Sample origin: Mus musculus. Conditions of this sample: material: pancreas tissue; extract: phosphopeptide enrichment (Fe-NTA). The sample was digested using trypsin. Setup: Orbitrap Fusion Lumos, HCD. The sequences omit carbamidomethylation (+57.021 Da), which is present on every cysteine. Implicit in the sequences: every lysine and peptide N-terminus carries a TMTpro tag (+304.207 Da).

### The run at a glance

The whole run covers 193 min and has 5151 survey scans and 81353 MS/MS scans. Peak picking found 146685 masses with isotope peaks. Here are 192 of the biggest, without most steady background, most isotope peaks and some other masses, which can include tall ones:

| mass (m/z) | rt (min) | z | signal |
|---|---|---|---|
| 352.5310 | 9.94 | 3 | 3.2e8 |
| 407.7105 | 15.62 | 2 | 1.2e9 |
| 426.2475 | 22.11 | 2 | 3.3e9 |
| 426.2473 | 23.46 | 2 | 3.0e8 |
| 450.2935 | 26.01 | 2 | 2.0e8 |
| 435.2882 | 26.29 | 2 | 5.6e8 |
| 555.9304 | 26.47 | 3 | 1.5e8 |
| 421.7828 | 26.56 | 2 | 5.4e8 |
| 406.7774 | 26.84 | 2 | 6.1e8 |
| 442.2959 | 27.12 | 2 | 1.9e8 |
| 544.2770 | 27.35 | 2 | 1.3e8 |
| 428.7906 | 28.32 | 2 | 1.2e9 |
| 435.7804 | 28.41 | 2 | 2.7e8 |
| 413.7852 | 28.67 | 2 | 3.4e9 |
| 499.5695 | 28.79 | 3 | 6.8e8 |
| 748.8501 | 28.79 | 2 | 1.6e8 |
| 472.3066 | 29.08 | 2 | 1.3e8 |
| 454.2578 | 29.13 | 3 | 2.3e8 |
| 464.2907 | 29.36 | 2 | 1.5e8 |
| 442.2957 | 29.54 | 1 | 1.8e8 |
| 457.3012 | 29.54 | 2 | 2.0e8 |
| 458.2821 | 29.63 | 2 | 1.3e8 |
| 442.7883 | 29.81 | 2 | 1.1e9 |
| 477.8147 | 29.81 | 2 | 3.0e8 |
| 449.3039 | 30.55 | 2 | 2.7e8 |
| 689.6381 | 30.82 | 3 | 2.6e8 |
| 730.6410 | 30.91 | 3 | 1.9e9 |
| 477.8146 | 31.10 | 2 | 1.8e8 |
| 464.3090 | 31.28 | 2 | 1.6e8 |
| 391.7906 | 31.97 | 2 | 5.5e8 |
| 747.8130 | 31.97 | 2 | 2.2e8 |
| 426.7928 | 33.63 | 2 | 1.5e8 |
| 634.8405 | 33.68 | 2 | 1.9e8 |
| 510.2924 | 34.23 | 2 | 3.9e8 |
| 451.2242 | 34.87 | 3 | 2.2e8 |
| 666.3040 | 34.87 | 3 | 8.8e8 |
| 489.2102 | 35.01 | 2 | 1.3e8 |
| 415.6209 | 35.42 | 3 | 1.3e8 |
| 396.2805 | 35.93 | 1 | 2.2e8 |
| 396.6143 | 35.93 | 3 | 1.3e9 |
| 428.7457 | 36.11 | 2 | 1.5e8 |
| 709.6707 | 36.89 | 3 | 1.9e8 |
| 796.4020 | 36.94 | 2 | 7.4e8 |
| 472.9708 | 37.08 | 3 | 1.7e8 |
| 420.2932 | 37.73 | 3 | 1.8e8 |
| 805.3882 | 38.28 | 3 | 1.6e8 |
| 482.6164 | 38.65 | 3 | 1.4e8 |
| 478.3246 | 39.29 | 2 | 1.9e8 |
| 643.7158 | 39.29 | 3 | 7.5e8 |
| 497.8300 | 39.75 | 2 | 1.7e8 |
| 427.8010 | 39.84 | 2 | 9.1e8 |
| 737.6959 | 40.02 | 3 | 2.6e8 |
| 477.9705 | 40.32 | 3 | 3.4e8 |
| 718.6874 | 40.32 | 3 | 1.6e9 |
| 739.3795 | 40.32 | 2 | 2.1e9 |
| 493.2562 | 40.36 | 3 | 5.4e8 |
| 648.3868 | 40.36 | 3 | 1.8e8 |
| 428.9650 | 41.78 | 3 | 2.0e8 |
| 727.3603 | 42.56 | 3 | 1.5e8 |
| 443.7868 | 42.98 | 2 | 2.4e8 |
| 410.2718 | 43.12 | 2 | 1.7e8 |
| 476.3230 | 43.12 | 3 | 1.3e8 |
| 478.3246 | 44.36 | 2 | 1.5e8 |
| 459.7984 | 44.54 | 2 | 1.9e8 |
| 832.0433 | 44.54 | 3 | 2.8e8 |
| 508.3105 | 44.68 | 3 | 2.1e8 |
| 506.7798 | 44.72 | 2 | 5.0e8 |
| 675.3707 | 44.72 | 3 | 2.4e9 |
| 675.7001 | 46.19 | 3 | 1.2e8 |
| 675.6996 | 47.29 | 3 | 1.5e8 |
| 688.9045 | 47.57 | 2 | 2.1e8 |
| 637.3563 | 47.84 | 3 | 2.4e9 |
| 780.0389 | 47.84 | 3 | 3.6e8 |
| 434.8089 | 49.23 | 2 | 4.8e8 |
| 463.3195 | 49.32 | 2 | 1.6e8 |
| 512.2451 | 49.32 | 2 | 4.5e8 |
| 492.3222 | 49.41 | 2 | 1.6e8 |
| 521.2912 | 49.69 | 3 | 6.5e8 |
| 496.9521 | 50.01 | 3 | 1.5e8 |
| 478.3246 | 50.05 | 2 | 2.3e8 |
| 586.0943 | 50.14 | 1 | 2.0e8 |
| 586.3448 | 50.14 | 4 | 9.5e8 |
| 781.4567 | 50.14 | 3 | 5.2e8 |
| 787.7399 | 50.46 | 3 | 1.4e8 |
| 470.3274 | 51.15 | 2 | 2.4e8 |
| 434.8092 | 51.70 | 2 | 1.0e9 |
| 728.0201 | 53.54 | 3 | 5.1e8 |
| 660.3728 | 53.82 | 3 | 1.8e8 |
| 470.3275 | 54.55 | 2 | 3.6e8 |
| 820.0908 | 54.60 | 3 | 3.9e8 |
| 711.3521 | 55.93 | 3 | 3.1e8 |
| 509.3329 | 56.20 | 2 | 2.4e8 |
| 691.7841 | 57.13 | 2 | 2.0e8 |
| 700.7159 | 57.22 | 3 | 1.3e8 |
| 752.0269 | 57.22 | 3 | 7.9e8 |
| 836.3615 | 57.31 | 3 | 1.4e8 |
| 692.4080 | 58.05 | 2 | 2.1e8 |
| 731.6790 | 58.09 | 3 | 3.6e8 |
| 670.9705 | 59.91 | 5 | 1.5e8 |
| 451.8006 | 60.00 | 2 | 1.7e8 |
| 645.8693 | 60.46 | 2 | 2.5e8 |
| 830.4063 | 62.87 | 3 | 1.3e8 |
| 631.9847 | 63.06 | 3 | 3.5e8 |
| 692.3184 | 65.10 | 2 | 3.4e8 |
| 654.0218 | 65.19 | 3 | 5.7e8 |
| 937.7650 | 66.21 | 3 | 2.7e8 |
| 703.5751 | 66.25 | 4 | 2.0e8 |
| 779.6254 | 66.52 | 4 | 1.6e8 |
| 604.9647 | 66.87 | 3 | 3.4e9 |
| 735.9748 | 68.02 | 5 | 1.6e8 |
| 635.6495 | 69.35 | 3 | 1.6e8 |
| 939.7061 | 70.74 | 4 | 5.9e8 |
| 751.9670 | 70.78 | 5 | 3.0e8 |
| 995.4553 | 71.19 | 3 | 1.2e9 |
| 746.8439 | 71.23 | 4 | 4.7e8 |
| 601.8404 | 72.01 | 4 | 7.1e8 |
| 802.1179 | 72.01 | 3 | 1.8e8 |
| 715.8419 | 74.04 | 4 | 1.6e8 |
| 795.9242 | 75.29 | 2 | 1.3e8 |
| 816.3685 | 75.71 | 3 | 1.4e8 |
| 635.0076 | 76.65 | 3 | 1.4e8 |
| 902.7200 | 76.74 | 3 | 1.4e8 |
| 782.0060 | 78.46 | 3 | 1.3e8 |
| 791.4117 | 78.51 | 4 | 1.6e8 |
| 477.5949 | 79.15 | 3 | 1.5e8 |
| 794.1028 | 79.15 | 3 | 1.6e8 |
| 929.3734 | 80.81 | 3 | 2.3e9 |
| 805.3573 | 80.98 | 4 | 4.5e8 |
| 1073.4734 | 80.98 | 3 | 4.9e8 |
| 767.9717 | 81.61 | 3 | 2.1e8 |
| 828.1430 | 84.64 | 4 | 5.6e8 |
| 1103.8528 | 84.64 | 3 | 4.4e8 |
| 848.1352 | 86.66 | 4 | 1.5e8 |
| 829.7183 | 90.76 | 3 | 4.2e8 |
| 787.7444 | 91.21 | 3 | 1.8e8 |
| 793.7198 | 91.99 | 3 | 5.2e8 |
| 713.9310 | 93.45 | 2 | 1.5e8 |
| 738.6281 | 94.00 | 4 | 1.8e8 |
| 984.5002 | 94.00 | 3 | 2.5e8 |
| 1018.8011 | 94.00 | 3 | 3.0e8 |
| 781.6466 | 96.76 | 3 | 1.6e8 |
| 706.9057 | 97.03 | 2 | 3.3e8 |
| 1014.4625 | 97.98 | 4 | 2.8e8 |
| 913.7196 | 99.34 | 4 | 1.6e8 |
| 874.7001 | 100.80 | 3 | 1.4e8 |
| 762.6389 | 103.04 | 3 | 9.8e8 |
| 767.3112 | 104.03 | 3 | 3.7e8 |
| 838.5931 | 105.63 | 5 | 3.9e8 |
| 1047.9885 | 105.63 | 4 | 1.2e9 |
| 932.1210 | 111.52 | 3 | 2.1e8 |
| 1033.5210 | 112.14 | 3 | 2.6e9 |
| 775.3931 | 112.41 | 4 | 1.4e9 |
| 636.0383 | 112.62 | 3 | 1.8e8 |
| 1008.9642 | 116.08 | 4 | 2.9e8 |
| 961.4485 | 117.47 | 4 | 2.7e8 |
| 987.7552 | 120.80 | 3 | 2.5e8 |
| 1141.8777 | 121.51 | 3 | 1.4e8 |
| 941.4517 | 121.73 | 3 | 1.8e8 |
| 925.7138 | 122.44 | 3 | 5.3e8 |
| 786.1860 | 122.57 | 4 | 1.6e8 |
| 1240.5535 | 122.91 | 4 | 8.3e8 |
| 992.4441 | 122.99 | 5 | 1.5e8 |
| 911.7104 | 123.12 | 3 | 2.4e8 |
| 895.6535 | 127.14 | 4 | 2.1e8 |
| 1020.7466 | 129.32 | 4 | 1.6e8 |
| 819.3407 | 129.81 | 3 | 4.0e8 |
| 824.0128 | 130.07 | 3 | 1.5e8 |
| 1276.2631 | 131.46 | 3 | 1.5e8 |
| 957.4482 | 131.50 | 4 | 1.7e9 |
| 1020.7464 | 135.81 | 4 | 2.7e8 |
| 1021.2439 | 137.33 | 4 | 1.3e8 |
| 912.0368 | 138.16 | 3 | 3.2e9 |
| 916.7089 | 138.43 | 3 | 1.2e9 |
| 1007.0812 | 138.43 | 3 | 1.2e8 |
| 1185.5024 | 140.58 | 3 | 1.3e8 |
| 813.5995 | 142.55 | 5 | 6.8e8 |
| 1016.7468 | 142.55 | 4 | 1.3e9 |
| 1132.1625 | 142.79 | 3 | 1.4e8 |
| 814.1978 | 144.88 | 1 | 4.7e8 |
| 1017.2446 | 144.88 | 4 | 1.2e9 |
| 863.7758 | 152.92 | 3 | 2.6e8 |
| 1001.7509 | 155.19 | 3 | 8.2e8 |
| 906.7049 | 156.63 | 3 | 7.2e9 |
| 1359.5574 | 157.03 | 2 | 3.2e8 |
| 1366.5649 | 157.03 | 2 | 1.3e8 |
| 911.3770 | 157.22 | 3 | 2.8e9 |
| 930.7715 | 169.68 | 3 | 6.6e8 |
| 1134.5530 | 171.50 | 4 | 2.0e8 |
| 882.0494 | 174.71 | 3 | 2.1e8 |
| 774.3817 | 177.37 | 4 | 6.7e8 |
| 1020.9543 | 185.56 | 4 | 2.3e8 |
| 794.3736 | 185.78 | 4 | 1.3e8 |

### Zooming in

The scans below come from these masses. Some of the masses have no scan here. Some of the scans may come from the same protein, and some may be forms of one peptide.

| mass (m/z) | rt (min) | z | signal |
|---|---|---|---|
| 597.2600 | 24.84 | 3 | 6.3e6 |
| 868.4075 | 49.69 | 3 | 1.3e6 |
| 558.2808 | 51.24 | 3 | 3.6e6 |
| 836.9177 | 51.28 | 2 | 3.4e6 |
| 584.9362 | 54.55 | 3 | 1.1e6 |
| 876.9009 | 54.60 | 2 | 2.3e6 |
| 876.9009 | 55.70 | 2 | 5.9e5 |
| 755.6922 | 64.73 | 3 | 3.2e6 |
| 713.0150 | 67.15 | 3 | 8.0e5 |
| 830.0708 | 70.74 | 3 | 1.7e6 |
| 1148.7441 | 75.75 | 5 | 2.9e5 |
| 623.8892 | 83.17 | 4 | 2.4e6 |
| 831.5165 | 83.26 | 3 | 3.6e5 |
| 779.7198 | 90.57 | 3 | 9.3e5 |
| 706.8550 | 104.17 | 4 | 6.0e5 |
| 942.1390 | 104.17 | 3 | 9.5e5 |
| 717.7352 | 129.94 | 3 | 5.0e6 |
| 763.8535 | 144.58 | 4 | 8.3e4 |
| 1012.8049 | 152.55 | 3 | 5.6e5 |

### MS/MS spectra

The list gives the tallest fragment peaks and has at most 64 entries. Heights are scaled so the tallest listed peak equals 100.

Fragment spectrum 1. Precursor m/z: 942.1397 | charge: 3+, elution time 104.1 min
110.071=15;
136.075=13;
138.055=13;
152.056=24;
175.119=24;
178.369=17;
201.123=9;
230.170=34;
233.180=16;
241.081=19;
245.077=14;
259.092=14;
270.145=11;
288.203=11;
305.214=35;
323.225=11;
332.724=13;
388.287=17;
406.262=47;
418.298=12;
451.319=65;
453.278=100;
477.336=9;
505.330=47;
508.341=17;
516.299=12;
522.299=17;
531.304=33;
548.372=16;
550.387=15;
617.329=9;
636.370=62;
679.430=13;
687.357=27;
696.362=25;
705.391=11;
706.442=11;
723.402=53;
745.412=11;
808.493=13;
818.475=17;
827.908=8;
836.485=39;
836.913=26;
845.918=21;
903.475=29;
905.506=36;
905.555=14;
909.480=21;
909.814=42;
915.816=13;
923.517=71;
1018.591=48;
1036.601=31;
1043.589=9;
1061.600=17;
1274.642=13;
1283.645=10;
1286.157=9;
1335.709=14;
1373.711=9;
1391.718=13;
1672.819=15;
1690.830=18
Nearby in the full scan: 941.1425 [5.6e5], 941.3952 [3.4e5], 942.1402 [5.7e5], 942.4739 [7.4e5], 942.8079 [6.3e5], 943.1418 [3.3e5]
Ions assigned: y(1) = 175.119 | int. SL = 201.123 | intact tag = 305.214 | y(3)++ = 332.724 | b(1) = 406.262 | y(6)++ = 453.278 | a(2) = 477.336 | b(2) = 505.330 | y(8)-H3PO4++ = 531.304 | y(10)-H3PO4++ = 617.329 | b(3) = 636.370 | y(12)-H3PO4++ = 696.362 | b(4)-H2O = 705.391 | b(4) = 723.402 | y(5) = 808.493 | b(5)-H2O = 818.475 | b(5) = 836.485 | y(15)-H3PO4++ = 845.918 | b(6)-H2O = 905.506 | y(6) = 905.555 | prec-H3PO4+++ = 909.480 | prec-H3PO4+++ 13C = 909.814 | b(6) = 923.517 | b(7)-H2O = 1018.591 | b(7) = 1036.601 | y(8)-H3PO4 = 1061.600 | b(10) = 1335.709 | y(12)-H3PO4 = 1391.718 | y(15)-H3PO4 = 1690.830
Call: TVMSLSLPSDGTGDSS(+79.97)PGSGKR
Est. probability: 0.85
Could also be: TVMSLSLPSDGTGDS(+79.97)SPGSGKR 0.15
Protein: G protein-regulated inducer of neurite outgrowth 3 (Gprin3, Q8BWS5)

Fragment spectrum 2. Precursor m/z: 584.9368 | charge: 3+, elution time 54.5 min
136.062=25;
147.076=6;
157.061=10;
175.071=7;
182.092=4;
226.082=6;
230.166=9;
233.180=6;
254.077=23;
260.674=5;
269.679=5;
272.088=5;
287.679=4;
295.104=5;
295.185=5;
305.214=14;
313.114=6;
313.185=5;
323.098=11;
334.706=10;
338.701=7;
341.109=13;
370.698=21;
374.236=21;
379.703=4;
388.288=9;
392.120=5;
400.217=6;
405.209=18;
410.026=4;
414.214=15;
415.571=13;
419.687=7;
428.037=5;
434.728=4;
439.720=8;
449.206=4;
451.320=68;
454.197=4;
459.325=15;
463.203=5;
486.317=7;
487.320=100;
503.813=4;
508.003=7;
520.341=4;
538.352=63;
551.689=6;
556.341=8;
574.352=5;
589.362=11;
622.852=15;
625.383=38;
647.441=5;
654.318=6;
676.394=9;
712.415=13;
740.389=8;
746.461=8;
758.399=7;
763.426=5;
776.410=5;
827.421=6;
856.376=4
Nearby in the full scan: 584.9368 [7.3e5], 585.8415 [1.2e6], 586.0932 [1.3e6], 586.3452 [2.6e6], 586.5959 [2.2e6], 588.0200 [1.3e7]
Ions assigned: int. SS-CO = 147.076 | int. SS-H2O = 157.061 | int. SS = 175.071 | y(2)-H2O++ = 260.674 | y(2)++ = 269.679 | intact tag = 305.214 | y(1) = 451.320 | b(2)-H3PO4 = 487.320 | y(2)-H2O = 520.341 | y(2) = 538.352 | b(3)-H3PO4 = 574.352 | y(3) = 625.383 | b(3)-H2O = 654.318 | y(4) = 712.415 | b(5)-H3PO4 = 776.410 | b(5)-H2O = 856.376
Call: S(+79.97)ISSDS(+79.97)SSSK
Est. probability: 0.75
Could also be: S(+79.97)ISS(+79.97)DSSSSK 0.20
Protein: G protein-regulated inducer of neurite outgrowth 3 (Gprin3, Q8BWS5)

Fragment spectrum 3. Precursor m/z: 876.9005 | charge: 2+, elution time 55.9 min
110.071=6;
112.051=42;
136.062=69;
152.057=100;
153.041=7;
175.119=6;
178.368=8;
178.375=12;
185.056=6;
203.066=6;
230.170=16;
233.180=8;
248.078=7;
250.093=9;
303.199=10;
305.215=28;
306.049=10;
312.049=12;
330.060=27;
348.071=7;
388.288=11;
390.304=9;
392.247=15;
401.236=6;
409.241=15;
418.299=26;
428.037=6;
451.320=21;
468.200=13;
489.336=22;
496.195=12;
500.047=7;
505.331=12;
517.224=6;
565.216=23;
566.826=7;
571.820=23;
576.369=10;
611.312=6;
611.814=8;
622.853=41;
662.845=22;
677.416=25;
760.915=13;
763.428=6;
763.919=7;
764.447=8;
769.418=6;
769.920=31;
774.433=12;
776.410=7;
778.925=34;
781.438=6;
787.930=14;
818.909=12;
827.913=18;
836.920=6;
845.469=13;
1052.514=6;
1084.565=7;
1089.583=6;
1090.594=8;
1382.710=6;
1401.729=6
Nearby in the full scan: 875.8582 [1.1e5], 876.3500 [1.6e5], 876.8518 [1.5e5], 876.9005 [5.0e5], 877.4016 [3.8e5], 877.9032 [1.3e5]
Ions assigned: intact tag = 305.215 | b(1) = 392.247 | y(1) = 451.320 | b(2) = 505.331 | b(5)-H3PO4 = 776.410 | y(5)-H3PO4 = 781.438 | prec-H3PO4++ = 827.913
Call: SISS(+79.97)DSS(+79.97)SSK
Est. probability: 0.15
Could also be: SISS(+79.97)DS(+79.97)SSSK 0.15; SISS(+79.97)DSSSS(+79.97)K 0.15; SIS(+79.97)SDS(+79.97)SSSK 0.10
Protein: G protein-regulated inducer of neurite outgrowth 3 (Gprin3, Q8BWS5), if the peptide is right

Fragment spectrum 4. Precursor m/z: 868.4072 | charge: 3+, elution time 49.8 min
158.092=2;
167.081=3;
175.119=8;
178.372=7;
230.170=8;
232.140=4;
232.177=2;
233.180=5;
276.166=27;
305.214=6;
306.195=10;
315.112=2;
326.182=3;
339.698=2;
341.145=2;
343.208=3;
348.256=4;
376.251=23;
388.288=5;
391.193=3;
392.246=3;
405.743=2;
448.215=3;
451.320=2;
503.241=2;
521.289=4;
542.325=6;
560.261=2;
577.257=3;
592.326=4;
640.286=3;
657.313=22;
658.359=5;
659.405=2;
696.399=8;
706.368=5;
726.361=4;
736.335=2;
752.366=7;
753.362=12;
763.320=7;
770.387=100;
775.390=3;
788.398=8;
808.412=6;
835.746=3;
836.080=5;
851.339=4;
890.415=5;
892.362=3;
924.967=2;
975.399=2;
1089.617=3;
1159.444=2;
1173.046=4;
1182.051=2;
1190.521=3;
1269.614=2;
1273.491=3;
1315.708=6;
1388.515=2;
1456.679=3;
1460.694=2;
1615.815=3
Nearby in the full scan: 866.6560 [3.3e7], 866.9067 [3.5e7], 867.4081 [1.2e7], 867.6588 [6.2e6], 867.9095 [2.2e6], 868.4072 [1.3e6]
Ions assigned: y(1)-NH3 = 158.092 | y(1) = 175.119 | intact tag = 305.214 | int. PGC = 315.112 | y(3)-NH3 = 326.182 | int. ENP = 341.145 | y(3) = 343.208 | b(1) = 392.246 | y(4) = 503.241 | b(2) = 521.289 | y(5) = 560.261 | b(3) = 592.326 | y(6)-NH3 = 640.286 | y(6) = 657.313 | y(9)++ = 658.359 | int. PEK = 659.405 | b(4) = 706.368 | b(5)-H3PO4 = 775.390 | y(12)++ = 808.412 | prec-H3PO4+++ = 835.746 | prec-H3PO4+++ 13C = 836.080 | b(6)-H3PO4 = 890.415 | b(12)-H3PO4++ = 924.967 | y(7) = 1089.617 | b(9)-H3PO4 = 1190.521 | y(9) = 1315.708 | y(12) = 1615.815
Call: SEANS(+79.97)N(+0.98)GENPEKPGCPAR
Est. probability: 0.90
Protein: G protein-regulated inducer of neurite outgrowth 3 (Gprin3, Q8BWS5)

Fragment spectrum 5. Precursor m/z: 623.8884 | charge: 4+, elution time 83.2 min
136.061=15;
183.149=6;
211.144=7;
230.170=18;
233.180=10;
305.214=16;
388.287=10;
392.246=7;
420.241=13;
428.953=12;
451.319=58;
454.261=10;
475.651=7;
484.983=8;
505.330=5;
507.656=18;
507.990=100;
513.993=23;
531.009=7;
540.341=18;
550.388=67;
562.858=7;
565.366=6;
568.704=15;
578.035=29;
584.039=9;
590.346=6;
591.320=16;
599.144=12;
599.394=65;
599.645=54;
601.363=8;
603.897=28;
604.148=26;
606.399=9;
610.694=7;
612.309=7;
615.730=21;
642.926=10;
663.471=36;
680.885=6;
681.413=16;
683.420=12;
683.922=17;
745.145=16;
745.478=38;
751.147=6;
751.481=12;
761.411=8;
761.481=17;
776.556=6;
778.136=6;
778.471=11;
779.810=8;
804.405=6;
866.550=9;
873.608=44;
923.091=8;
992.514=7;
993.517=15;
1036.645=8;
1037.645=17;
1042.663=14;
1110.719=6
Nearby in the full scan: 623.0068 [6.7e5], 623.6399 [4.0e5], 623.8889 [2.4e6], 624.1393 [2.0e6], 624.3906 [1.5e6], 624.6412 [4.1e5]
Ions assigned: intact tag = 305.214 | a(1) = 392.246 | b(1) = 420.241 | b(3)+++ = 428.953 | y(1) = 451.319 | b(5)+++ = 484.983 | y(2) = 550.388 | prec-H3PO4++++ = 599.394 | prec-H3PO4++++ 13C = 599.645 | b(8)+++ = 610.694 | b(3)++ = 642.926 | y(3) = 663.471 | b(10)+++ = 681.413 | b(6)-H3PO4++ = 761.481 | y(4) = 776.556 | b(8)-H3PO4++ = 866.550 | y(5) = 873.608 | b(9)-H3PO4++ = 923.091 | y(8)-H3PO4 = 1110.719
Call: DKKPAS(+79.97)PLIVK
Est. probability: 0.99
Protein: G protein-regulated inducer of neurite outgrowth 3 (Gprin3, Q8BWS5)

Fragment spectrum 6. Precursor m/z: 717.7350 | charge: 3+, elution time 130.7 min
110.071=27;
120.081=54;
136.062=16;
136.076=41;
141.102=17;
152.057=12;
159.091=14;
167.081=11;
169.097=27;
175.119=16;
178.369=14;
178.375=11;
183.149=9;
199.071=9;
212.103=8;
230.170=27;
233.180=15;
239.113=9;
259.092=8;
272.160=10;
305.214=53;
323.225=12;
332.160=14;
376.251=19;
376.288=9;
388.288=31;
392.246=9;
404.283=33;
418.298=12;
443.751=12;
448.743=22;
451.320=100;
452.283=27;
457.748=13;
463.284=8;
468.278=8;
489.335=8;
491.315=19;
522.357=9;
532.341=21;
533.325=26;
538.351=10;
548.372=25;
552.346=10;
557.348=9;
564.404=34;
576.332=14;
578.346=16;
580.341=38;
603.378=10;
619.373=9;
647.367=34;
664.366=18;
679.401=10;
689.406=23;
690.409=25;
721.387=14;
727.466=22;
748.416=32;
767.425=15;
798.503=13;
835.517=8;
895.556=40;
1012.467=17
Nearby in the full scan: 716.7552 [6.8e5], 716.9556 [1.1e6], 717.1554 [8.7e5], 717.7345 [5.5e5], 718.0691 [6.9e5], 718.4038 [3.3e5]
Ions assigned: imm. Y = 136.076 | intact tag = 305.214 | int. PAY = 332.160 | b(1) = 392.246 | y(1) = 451.320 | b(2) = 491.315 | y(2) = 564.404 | b(3) = 578.346 | b(4) = 679.401 | y(3) = 727.466 | b(5)-H3PO4 = 748.416 | y(4) = 798.503 | y(5) = 895.556 | b(7)-H2O = 1012.467
Call: SVSTS(+79.97)PSILPAYLK
Est. probability: 0.95
Protein: G protein-regulated inducer of neurite outgrowth 3 (Gprin3, Q8BWS5)

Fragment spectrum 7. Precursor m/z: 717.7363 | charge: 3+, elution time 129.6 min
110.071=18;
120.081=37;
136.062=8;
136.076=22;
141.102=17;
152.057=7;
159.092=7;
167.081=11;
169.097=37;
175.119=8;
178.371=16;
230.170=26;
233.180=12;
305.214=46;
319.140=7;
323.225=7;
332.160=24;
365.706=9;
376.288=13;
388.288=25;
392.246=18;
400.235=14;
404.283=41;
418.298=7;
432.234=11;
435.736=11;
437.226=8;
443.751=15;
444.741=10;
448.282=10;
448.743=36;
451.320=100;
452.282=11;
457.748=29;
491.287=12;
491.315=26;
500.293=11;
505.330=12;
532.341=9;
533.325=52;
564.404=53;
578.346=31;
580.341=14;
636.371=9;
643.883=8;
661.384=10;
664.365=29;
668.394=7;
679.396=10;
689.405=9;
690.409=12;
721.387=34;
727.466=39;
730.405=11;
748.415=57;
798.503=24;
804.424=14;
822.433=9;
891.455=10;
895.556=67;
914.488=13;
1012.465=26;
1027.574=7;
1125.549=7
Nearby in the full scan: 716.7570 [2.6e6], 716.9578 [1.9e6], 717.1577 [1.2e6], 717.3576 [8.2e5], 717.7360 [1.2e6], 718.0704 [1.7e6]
Same precursor as scan 6. Shared peaks include that scan's b(2), b(3), b(4), y(1), y(2), y(3), y(4) and y(5).
Ions assigned: imm. Y = 136.076 | intact tag = 305.214 | int. PAY = 332.160 | b(1) = 392.246 | y(5)++ = 448.282 | y(1) = 451.320 | b(2) = 491.315 | y(2) = 564.404 | b(3) = 578.346 | b(4)-H2O = 661.384 | b(4) = 679.396 | y(3) = 727.466 | b(5)-H3PO4 = 748.415 | y(4) = 798.503 | y(12)-NH3++ = 822.433 | y(5) = 895.556 | b(7)-H2O = 1012.465 | b(8)-H2O = 1125.549
Call: SVSTS(+79.97)PSILPAYLK
Est. probability: 0.98
Protein: G protein-regulated inducer of neurite outgrowth 3 (Gprin3, Q8BWS5)

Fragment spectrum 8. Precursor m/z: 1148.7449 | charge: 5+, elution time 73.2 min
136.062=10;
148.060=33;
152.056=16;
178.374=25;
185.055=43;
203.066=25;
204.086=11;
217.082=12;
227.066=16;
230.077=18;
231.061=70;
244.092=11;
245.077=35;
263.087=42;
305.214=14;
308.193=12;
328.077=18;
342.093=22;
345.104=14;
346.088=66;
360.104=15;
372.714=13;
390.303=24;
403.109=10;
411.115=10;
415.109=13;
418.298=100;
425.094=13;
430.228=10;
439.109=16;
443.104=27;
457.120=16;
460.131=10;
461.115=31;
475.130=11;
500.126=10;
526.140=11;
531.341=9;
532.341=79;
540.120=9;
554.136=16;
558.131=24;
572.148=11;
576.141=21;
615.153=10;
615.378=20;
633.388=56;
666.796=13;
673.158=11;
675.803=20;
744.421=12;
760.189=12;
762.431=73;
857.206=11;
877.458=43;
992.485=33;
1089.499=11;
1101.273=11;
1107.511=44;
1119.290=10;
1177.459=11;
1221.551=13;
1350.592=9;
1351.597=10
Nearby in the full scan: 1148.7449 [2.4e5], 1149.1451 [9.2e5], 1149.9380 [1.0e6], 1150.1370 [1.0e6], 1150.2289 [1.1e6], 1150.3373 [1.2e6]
Ions assigned: nothing assigned
Call: unassigned

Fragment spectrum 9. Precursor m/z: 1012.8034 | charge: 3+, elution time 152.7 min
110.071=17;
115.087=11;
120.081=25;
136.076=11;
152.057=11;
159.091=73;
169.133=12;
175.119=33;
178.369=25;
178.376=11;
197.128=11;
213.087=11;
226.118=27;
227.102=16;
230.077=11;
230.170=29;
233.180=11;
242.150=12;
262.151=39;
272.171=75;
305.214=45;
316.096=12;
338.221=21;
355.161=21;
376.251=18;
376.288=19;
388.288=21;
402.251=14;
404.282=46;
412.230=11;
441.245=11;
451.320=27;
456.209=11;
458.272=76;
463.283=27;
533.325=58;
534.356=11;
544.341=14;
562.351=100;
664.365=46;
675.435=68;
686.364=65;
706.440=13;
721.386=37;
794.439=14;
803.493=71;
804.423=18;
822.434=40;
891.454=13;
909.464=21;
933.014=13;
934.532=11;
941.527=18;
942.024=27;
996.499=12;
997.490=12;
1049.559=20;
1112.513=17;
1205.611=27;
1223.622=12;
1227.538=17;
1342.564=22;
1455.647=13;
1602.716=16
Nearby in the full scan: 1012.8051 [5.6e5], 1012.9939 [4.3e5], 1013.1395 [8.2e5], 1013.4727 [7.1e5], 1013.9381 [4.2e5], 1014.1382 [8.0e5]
Ions assigned: imm. F = 120.081 | int. PV-CO = 169.133 | y(1) = 175.119 | int. PV = 197.128 | int. QP = 226.118 | int. LQ = 242.150 | y(2) = 262.151 | intact tag = 305.214 | b(1) = 376.251 | y(4)-NH3 = 441.245 | y(4) = 458.272 | b(2) = 463.283 | a(3) = 534.356 | b(3)-H2O = 544.341 | b(3) = 562.351 | b(4) = 675.435 | y(6) = 686.364 | b(5) = 803.493 | b(6) = 934.532 | y(9)-H3PO4 = 997.490 | b(7) = 1049.559 | y(10)-H3PO4 = 1112.513 | b(9)-H2O = 1205.611 | b(9) = 1223.622 | y(11)-H3PO4 = 1227.538 | y(12)-H3PO4 = 1342.564 | y(13)-H3PO4 = 1455.647 | y(14)-H3PO4 = 1602.716
Call: ASVLQMDSSIFLDDDS(+79.97)NQPMPVSR
Est. probability: 0.99
Protein: UPF0688 protein C1orf174 homolog (Q80WR5)

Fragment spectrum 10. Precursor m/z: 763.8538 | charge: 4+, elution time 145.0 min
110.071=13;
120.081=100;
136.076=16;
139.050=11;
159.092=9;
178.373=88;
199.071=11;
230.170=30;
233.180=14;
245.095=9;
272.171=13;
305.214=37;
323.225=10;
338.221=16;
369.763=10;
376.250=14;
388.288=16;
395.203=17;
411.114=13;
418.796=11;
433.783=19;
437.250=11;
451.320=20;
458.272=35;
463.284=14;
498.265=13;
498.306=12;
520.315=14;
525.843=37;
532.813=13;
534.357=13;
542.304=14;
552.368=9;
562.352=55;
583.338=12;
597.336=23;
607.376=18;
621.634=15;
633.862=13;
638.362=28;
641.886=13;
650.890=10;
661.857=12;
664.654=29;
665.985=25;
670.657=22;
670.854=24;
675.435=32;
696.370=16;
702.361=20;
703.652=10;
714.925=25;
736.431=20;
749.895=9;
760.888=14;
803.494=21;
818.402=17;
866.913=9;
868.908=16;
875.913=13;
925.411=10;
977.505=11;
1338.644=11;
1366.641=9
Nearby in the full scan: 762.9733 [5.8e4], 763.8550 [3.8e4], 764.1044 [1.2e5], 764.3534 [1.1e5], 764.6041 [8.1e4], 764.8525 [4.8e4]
Ions assigned: imm. F = 120.081 | intact tag = 305.214 | b(1) = 376.250 | y(4) = 458.272 | b(2) = 463.284 | a(3) = 534.357 | b(3) = 562.352 | y(6)-CH4SO = 638.362 | b(4) = 675.435 | y(6) = 702.361 | b(5) = 803.494
Call: ASVLQMDS(+79.97)SIFLDDDSNQPM(+15.99)PVSR
Est. probability: 0.40
Could also be: ASVLQMDSS(+79.97)IFLDDDSNQPM(+15.99)PVSR 0.30; ASVLQMDSSIFLDDDS(+79.97)NQPM(+15.99)PVSR 0.20
Protein: UPF0688 protein C1orf174 homolog (Q80WR5)

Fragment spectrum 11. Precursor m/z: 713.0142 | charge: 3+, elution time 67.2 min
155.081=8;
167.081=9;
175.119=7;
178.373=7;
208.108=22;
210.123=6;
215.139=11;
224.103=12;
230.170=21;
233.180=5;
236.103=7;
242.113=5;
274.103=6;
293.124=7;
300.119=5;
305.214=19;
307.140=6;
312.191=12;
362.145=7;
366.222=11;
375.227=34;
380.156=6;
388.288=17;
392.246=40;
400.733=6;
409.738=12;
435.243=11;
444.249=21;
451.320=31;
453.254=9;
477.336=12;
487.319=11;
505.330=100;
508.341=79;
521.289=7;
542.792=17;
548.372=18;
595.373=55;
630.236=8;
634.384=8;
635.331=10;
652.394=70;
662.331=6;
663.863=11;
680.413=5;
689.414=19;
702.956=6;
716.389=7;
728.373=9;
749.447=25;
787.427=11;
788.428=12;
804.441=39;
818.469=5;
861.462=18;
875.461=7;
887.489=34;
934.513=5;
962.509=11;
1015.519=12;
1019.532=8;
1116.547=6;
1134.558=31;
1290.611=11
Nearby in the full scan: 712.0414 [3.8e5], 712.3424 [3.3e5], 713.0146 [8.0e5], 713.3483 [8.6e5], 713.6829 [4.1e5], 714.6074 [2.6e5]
Ions assigned: int. PG = 155.081 | int. PGS-H2O = 224.103 | int. PGS = 242.113 | int. DGT = 274.103 | int. PSD = 300.119 | intact tag = 305.214 | y(5)-H2O++ = 366.222 | y(5)++ = 375.227 | b(1) = 392.246 | y(6)-H3PO4++ = 409.738 | y(1) = 451.320 | y(7)-H3PO4++ = 453.254 | a(2) = 477.336 | b(2)-H2O = 487.319 | b(2) = 505.330 | y(2) = 508.341 | y(3) = 595.373 | y(4)-H2O = 634.384 | y(4) = 652.394 | b(4) = 689.414 | y(5) = 749.447 | b(5) = 804.441 | y(6)-H3PO4 = 818.469 | b(6) = 861.462 | a(7) = 934.513 | b(7) = 962.509 | b(8) = 1019.532 | b(9)-H2O = 1116.547 | b(9) = 1134.558 | b(11)-H3PO4 = 1290.611
Call: SLPSDGTGDSS(+79.97)PGSGK
Est. probability: 0.98
Protein: G protein-regulated inducer of neurite outgrowth 3 (Gprin3, Q8BWS5)

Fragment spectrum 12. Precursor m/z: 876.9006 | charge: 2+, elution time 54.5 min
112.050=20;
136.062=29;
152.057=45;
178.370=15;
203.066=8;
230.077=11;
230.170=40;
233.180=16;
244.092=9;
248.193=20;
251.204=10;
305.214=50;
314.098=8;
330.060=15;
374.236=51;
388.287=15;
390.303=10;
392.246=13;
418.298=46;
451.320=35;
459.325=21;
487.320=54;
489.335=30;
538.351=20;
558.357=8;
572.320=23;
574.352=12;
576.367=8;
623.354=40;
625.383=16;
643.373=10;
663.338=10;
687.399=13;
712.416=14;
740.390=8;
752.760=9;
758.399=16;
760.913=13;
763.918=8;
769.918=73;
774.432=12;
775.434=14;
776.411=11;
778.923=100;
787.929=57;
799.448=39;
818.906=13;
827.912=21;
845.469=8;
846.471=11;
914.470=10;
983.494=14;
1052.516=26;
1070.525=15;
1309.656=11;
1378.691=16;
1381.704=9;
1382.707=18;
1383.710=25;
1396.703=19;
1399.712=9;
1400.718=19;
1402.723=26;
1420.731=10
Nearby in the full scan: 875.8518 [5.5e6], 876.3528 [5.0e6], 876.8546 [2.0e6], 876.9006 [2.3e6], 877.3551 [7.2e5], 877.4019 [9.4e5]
Ions assigned: intact tag = 305.214 | y(1) = 451.320 | b(2)-H3PO4 = 487.320 | y(2) = 538.351 | b(3)-H3PO4 = 574.352 | y(3) = 625.383 | y(4) = 712.416 | y(5) = 799.448 | prec-H3PO4++ = 827.912 | y(6) = 914.470 | y(7)-H3PO4 = 983.494 | y(8)-H3PO4 = 1070.525
Call: S(+79.97)ISS(+79.97)DSSSSK
Est. probability: 0.90
Could also be: SIS(+79.97)S(+79.97)DSSSSK 0.05
Protein: G protein-regulated inducer of neurite outgrowth 3 (Gprin3, Q8BWS5)

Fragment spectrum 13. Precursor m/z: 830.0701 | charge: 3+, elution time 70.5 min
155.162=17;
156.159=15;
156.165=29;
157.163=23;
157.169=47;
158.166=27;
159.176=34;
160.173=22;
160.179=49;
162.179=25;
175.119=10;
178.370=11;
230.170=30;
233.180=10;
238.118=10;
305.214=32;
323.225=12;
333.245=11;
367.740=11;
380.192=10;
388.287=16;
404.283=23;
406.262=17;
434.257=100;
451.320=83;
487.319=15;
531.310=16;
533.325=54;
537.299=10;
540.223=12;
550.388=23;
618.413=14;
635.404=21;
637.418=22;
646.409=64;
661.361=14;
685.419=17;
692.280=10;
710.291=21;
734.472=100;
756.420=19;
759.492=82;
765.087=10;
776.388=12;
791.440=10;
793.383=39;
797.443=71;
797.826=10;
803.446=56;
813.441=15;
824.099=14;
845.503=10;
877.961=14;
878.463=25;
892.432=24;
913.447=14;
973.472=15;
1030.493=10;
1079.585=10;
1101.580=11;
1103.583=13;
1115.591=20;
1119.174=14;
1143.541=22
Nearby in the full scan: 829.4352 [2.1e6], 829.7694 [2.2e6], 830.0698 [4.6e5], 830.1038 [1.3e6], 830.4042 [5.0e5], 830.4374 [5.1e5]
Ions assigned: intact tag = 305.214 | y(4)++ = 367.740 | int. PPQG = 380.192 | a(1) = 406.262 | b(1) = 434.257 | y(1) = 451.320 | b(2) = 531.310 | int. PPQGC = 540.223 | y(2) = 550.388 | y(3) = 637.418 | y(4) = 734.472 | b(4) = 756.420 | b(5) = 813.441 | y(5)-H2O = 845.503 | b(6) = 973.472 | y(7) = 1079.585 | b(8)-H3PO4 = 1143.541
Call: EPPQGCST(+79.97)PASEEPSVK
Est. probability: 0.60
Could also be: EPPQGCS(+79.97)TPASEEPSVK 0.35
Protein: UPF0688 protein C1orf174 homolog (Q80WR5)

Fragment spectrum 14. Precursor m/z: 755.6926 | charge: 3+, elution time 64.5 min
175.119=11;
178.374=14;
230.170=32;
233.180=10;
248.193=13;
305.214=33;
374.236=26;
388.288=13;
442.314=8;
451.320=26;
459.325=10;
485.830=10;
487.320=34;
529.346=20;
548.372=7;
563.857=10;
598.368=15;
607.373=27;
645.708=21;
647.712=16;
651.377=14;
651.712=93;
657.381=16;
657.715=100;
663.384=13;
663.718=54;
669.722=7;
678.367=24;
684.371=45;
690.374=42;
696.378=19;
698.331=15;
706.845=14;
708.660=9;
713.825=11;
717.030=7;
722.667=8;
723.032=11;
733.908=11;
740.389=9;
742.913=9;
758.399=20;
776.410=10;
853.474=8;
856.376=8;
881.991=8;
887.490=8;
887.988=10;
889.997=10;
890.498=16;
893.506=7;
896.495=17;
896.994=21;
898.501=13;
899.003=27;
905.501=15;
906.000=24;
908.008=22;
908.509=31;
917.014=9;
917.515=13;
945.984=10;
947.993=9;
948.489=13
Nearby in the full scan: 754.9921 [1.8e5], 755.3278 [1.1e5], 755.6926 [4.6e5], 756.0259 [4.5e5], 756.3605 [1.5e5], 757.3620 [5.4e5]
Ions assigned: intact tag = 305.214 | y(2)++ = 442.314 | y(1) = 451.320 | y(3)++ = 485.830 | b(2)-H3PO4 = 487.320 | y(4)++ = 529.346 | y(5)-H3PO4++ = 563.857 | y(6)-H3PO4++ = 607.373 | prec-H3PO4+++ = 723.032 | b(5)-H3PO4 = 856.376
Call: S(+79.97)ISS(+79.97)DSS(+79.97)SSKK
Est. probability: 0.25
Could also be: S(+79.97)ISSDS(+79.97)S(+79.97)SSKK 0.25; S(+79.97)IS(+79.97)SDSS(+79.97)SSKK 0.15
Protein: G protein-regulated inducer of neurite outgrowth 3 (Gprin3, Q8BWS5), if the peptide is right

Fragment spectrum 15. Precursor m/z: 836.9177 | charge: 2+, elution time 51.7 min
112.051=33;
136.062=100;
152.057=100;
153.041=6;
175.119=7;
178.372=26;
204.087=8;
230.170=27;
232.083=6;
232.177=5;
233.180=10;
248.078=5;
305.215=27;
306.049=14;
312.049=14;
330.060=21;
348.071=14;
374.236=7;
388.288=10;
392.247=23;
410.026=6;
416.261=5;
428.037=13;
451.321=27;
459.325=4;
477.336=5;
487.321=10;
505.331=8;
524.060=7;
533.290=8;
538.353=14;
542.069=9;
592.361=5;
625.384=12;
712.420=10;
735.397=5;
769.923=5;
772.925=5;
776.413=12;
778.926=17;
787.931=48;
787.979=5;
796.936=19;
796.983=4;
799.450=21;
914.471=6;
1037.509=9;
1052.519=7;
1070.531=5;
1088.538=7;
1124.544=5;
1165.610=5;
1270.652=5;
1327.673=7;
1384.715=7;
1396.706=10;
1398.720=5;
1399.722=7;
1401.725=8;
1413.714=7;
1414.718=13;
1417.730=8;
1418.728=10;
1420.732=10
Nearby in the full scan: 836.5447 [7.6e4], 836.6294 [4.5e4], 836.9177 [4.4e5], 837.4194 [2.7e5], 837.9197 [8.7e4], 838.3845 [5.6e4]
Relative to scan 12, this peptide measures about 79.97 Da lighter. Recurring here: that scan's y(1), y(2), y(3), y(4), y(5) and y(6).
Ions assigned: intact tag = 305.215 | b(1) = 392.247 | y(1) = 451.321 | a(2) = 477.336 | b(2)-H2O = 487.321 | b(2) = 505.331 | y(2) = 538.353 | b(3) = 592.361 | y(3) = 625.384 | y(4) = 712.420 | b(5)-H3PO4 = 776.413 | prec-H3PO4++ = 787.931 | y(5) = 799.450 | y(6) = 914.471 | b(8)-H3PO4 = 1037.509 | y(8)-H3PO4 = 1070.531 | b(9)-H3PO4 = 1124.544
Call: SISS(+79.97)DSSSSK
Est. probability: 0.95
Protein: G protein-regulated inducer of neurite outgrowth 3 (Gprin3, Q8BWS5)

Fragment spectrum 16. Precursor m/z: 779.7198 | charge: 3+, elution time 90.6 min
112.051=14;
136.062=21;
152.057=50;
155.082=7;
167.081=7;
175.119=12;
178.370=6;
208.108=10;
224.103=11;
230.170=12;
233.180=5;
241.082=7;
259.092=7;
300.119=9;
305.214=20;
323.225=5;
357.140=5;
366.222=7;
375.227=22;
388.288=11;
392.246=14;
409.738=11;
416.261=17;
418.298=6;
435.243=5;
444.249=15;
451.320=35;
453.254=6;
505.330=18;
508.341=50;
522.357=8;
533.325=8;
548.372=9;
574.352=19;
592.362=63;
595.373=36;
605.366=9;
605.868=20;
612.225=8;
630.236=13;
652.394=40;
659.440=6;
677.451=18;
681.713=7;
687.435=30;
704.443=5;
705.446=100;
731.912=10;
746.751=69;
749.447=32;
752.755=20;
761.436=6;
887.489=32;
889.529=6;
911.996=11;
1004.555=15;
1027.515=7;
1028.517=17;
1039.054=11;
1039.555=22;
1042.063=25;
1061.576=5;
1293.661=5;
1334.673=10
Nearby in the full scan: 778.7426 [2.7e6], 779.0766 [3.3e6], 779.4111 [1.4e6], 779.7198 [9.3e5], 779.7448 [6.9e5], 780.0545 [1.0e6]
Relative to scan 11, the neutral mass is about 200.12 Da heavier. Shared peaks include that scan's b(1), b(2), y(1), y(2), y(3), y(4), y(5) and y(5)++. Shifted by that mass: that scan's b(4) to 889.529 (b(6) here), b(5) to 1004.555 (b(7) here), b(6) to 1061.576 (b(8) here), b(9) to 1334.673 (b(11) here).
Ions assigned: int. PG = 155.082 | int. PSD = 300.119 | intact tag = 305.214 | int. PSDG = 357.140 | y(5)-H2O++ = 366.222 | y(5)++ = 375.227 | b(1) = 392.246 | y(6)-H3PO4++ = 409.738 | y(1) = 451.320 | y(7)-H3PO4++ = 453.254 | b(2) = 505.330 | y(2) = 508.341 | b(3)-H2O = 574.352 | b(3) = 592.362 | y(3) = 595.373 | y(4) = 652.394 | a(4) = 677.451 | b(4)-H2O = 687.435 | b(4) = 705.446 | y(5) = 749.447 | b(6) = 889.529 | b(7) = 1004.555 | b(8) = 1061.576 | b(11) = 1334.673
Call: SLSLPSDGTGDSS(+79.97)PGSGK
Est. probability: 0.90
Could also be: SLSLPSDGTGDS(+79.97)SPGSGK 0.05
Protein: G protein-regulated inducer of neurite outgrowth 3 (Gprin3, Q8BWS5)

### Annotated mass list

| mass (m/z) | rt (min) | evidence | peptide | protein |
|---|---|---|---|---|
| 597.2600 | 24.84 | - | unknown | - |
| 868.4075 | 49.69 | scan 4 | SEANS(+79.97)N(+0.98)GENPEKPGCPAR | Gprin3 |
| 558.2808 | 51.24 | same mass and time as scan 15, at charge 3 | SISS(+79.97)DSSSSK | Gprin3 |
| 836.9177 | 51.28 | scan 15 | SISS(+79.97)DSSSSK | Gprin3 |
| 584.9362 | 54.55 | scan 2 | S(+79.97)ISSDS(+79.97)SSSK (site uncertain) | Gprin3 |
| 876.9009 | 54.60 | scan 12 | S(+79.97)ISS(+79.97)DSSSSK (site uncertain) | Gprin3 |
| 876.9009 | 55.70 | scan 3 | SISS(+79.97)DSS(+79.97)SSK (only a guess) | Gprin3, if the peptide is right |
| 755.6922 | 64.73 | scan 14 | S(+79.97)ISS(+79.97)DSS(+79.97)SSKK (only a guess) | Gprin3, if the peptide is right |
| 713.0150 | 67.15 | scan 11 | SLPSDGTGDSS(+79.97)PGSGK | Gprin3 |
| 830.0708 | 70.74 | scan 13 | EPPQGCST(+79.97)PASEEPSVK (site uncertain) | UPF0688 protein C1orf174 homolog (Q80WR5) |
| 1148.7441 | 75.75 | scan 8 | unknown | - |
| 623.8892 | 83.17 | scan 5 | DKKPAS(+79.97)PLIVK | Gprin3 |
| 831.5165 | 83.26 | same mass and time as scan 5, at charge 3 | DKKPAS(+79.97)PLIVK | Gprin3 |
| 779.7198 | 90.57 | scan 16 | SLSLPSDGTGDSS(+79.97)PGSGK (site uncertain) | Gprin3 |
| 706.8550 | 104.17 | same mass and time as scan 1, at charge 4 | TVMSLSLPSDGTGDSS(+79.97)PGSGKR (site uncertain) | Gprin3 |
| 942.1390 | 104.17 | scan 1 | TVMSLSLPSDGTGDSS(+79.97)PGSGKR (site uncertain) | Gprin3 |
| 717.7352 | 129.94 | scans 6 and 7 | SVSTS(+79.97)PSILPAYLK | Gprin3 |
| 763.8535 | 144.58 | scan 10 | ASVLQMDS(+79.97)SIFLDDDSNQPM(+15.99)PVSR (site uncertain) | UPF0688 protein C1orf174 homolog (Q80WR5) |
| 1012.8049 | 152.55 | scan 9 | ASVLQMDSSIFLDDDS(+79.97)NQPMPVSR | UPF0688 protein C1orf174 homolog (Q80WR5) |

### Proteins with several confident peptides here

- Scans 1, 2, 4, 5, 6, 7, 11, 12, 15 and 16: 7 peptides of G protein-regulated inducer of neurite outgrowth 3 (Gprin3, Q8BWS5). These scans cover residues 156-173, 323-336, 526-536, 590-611 and 721-730 of its 763 residues. Scans 3 and 14 may belong here too.
- Scans 9, 10 and 13: 2 peptides of UPF0688 protein C1orf174 homolog (Q80WR5). These scans cover residues 112-128 and 165-188 of its 230 residues.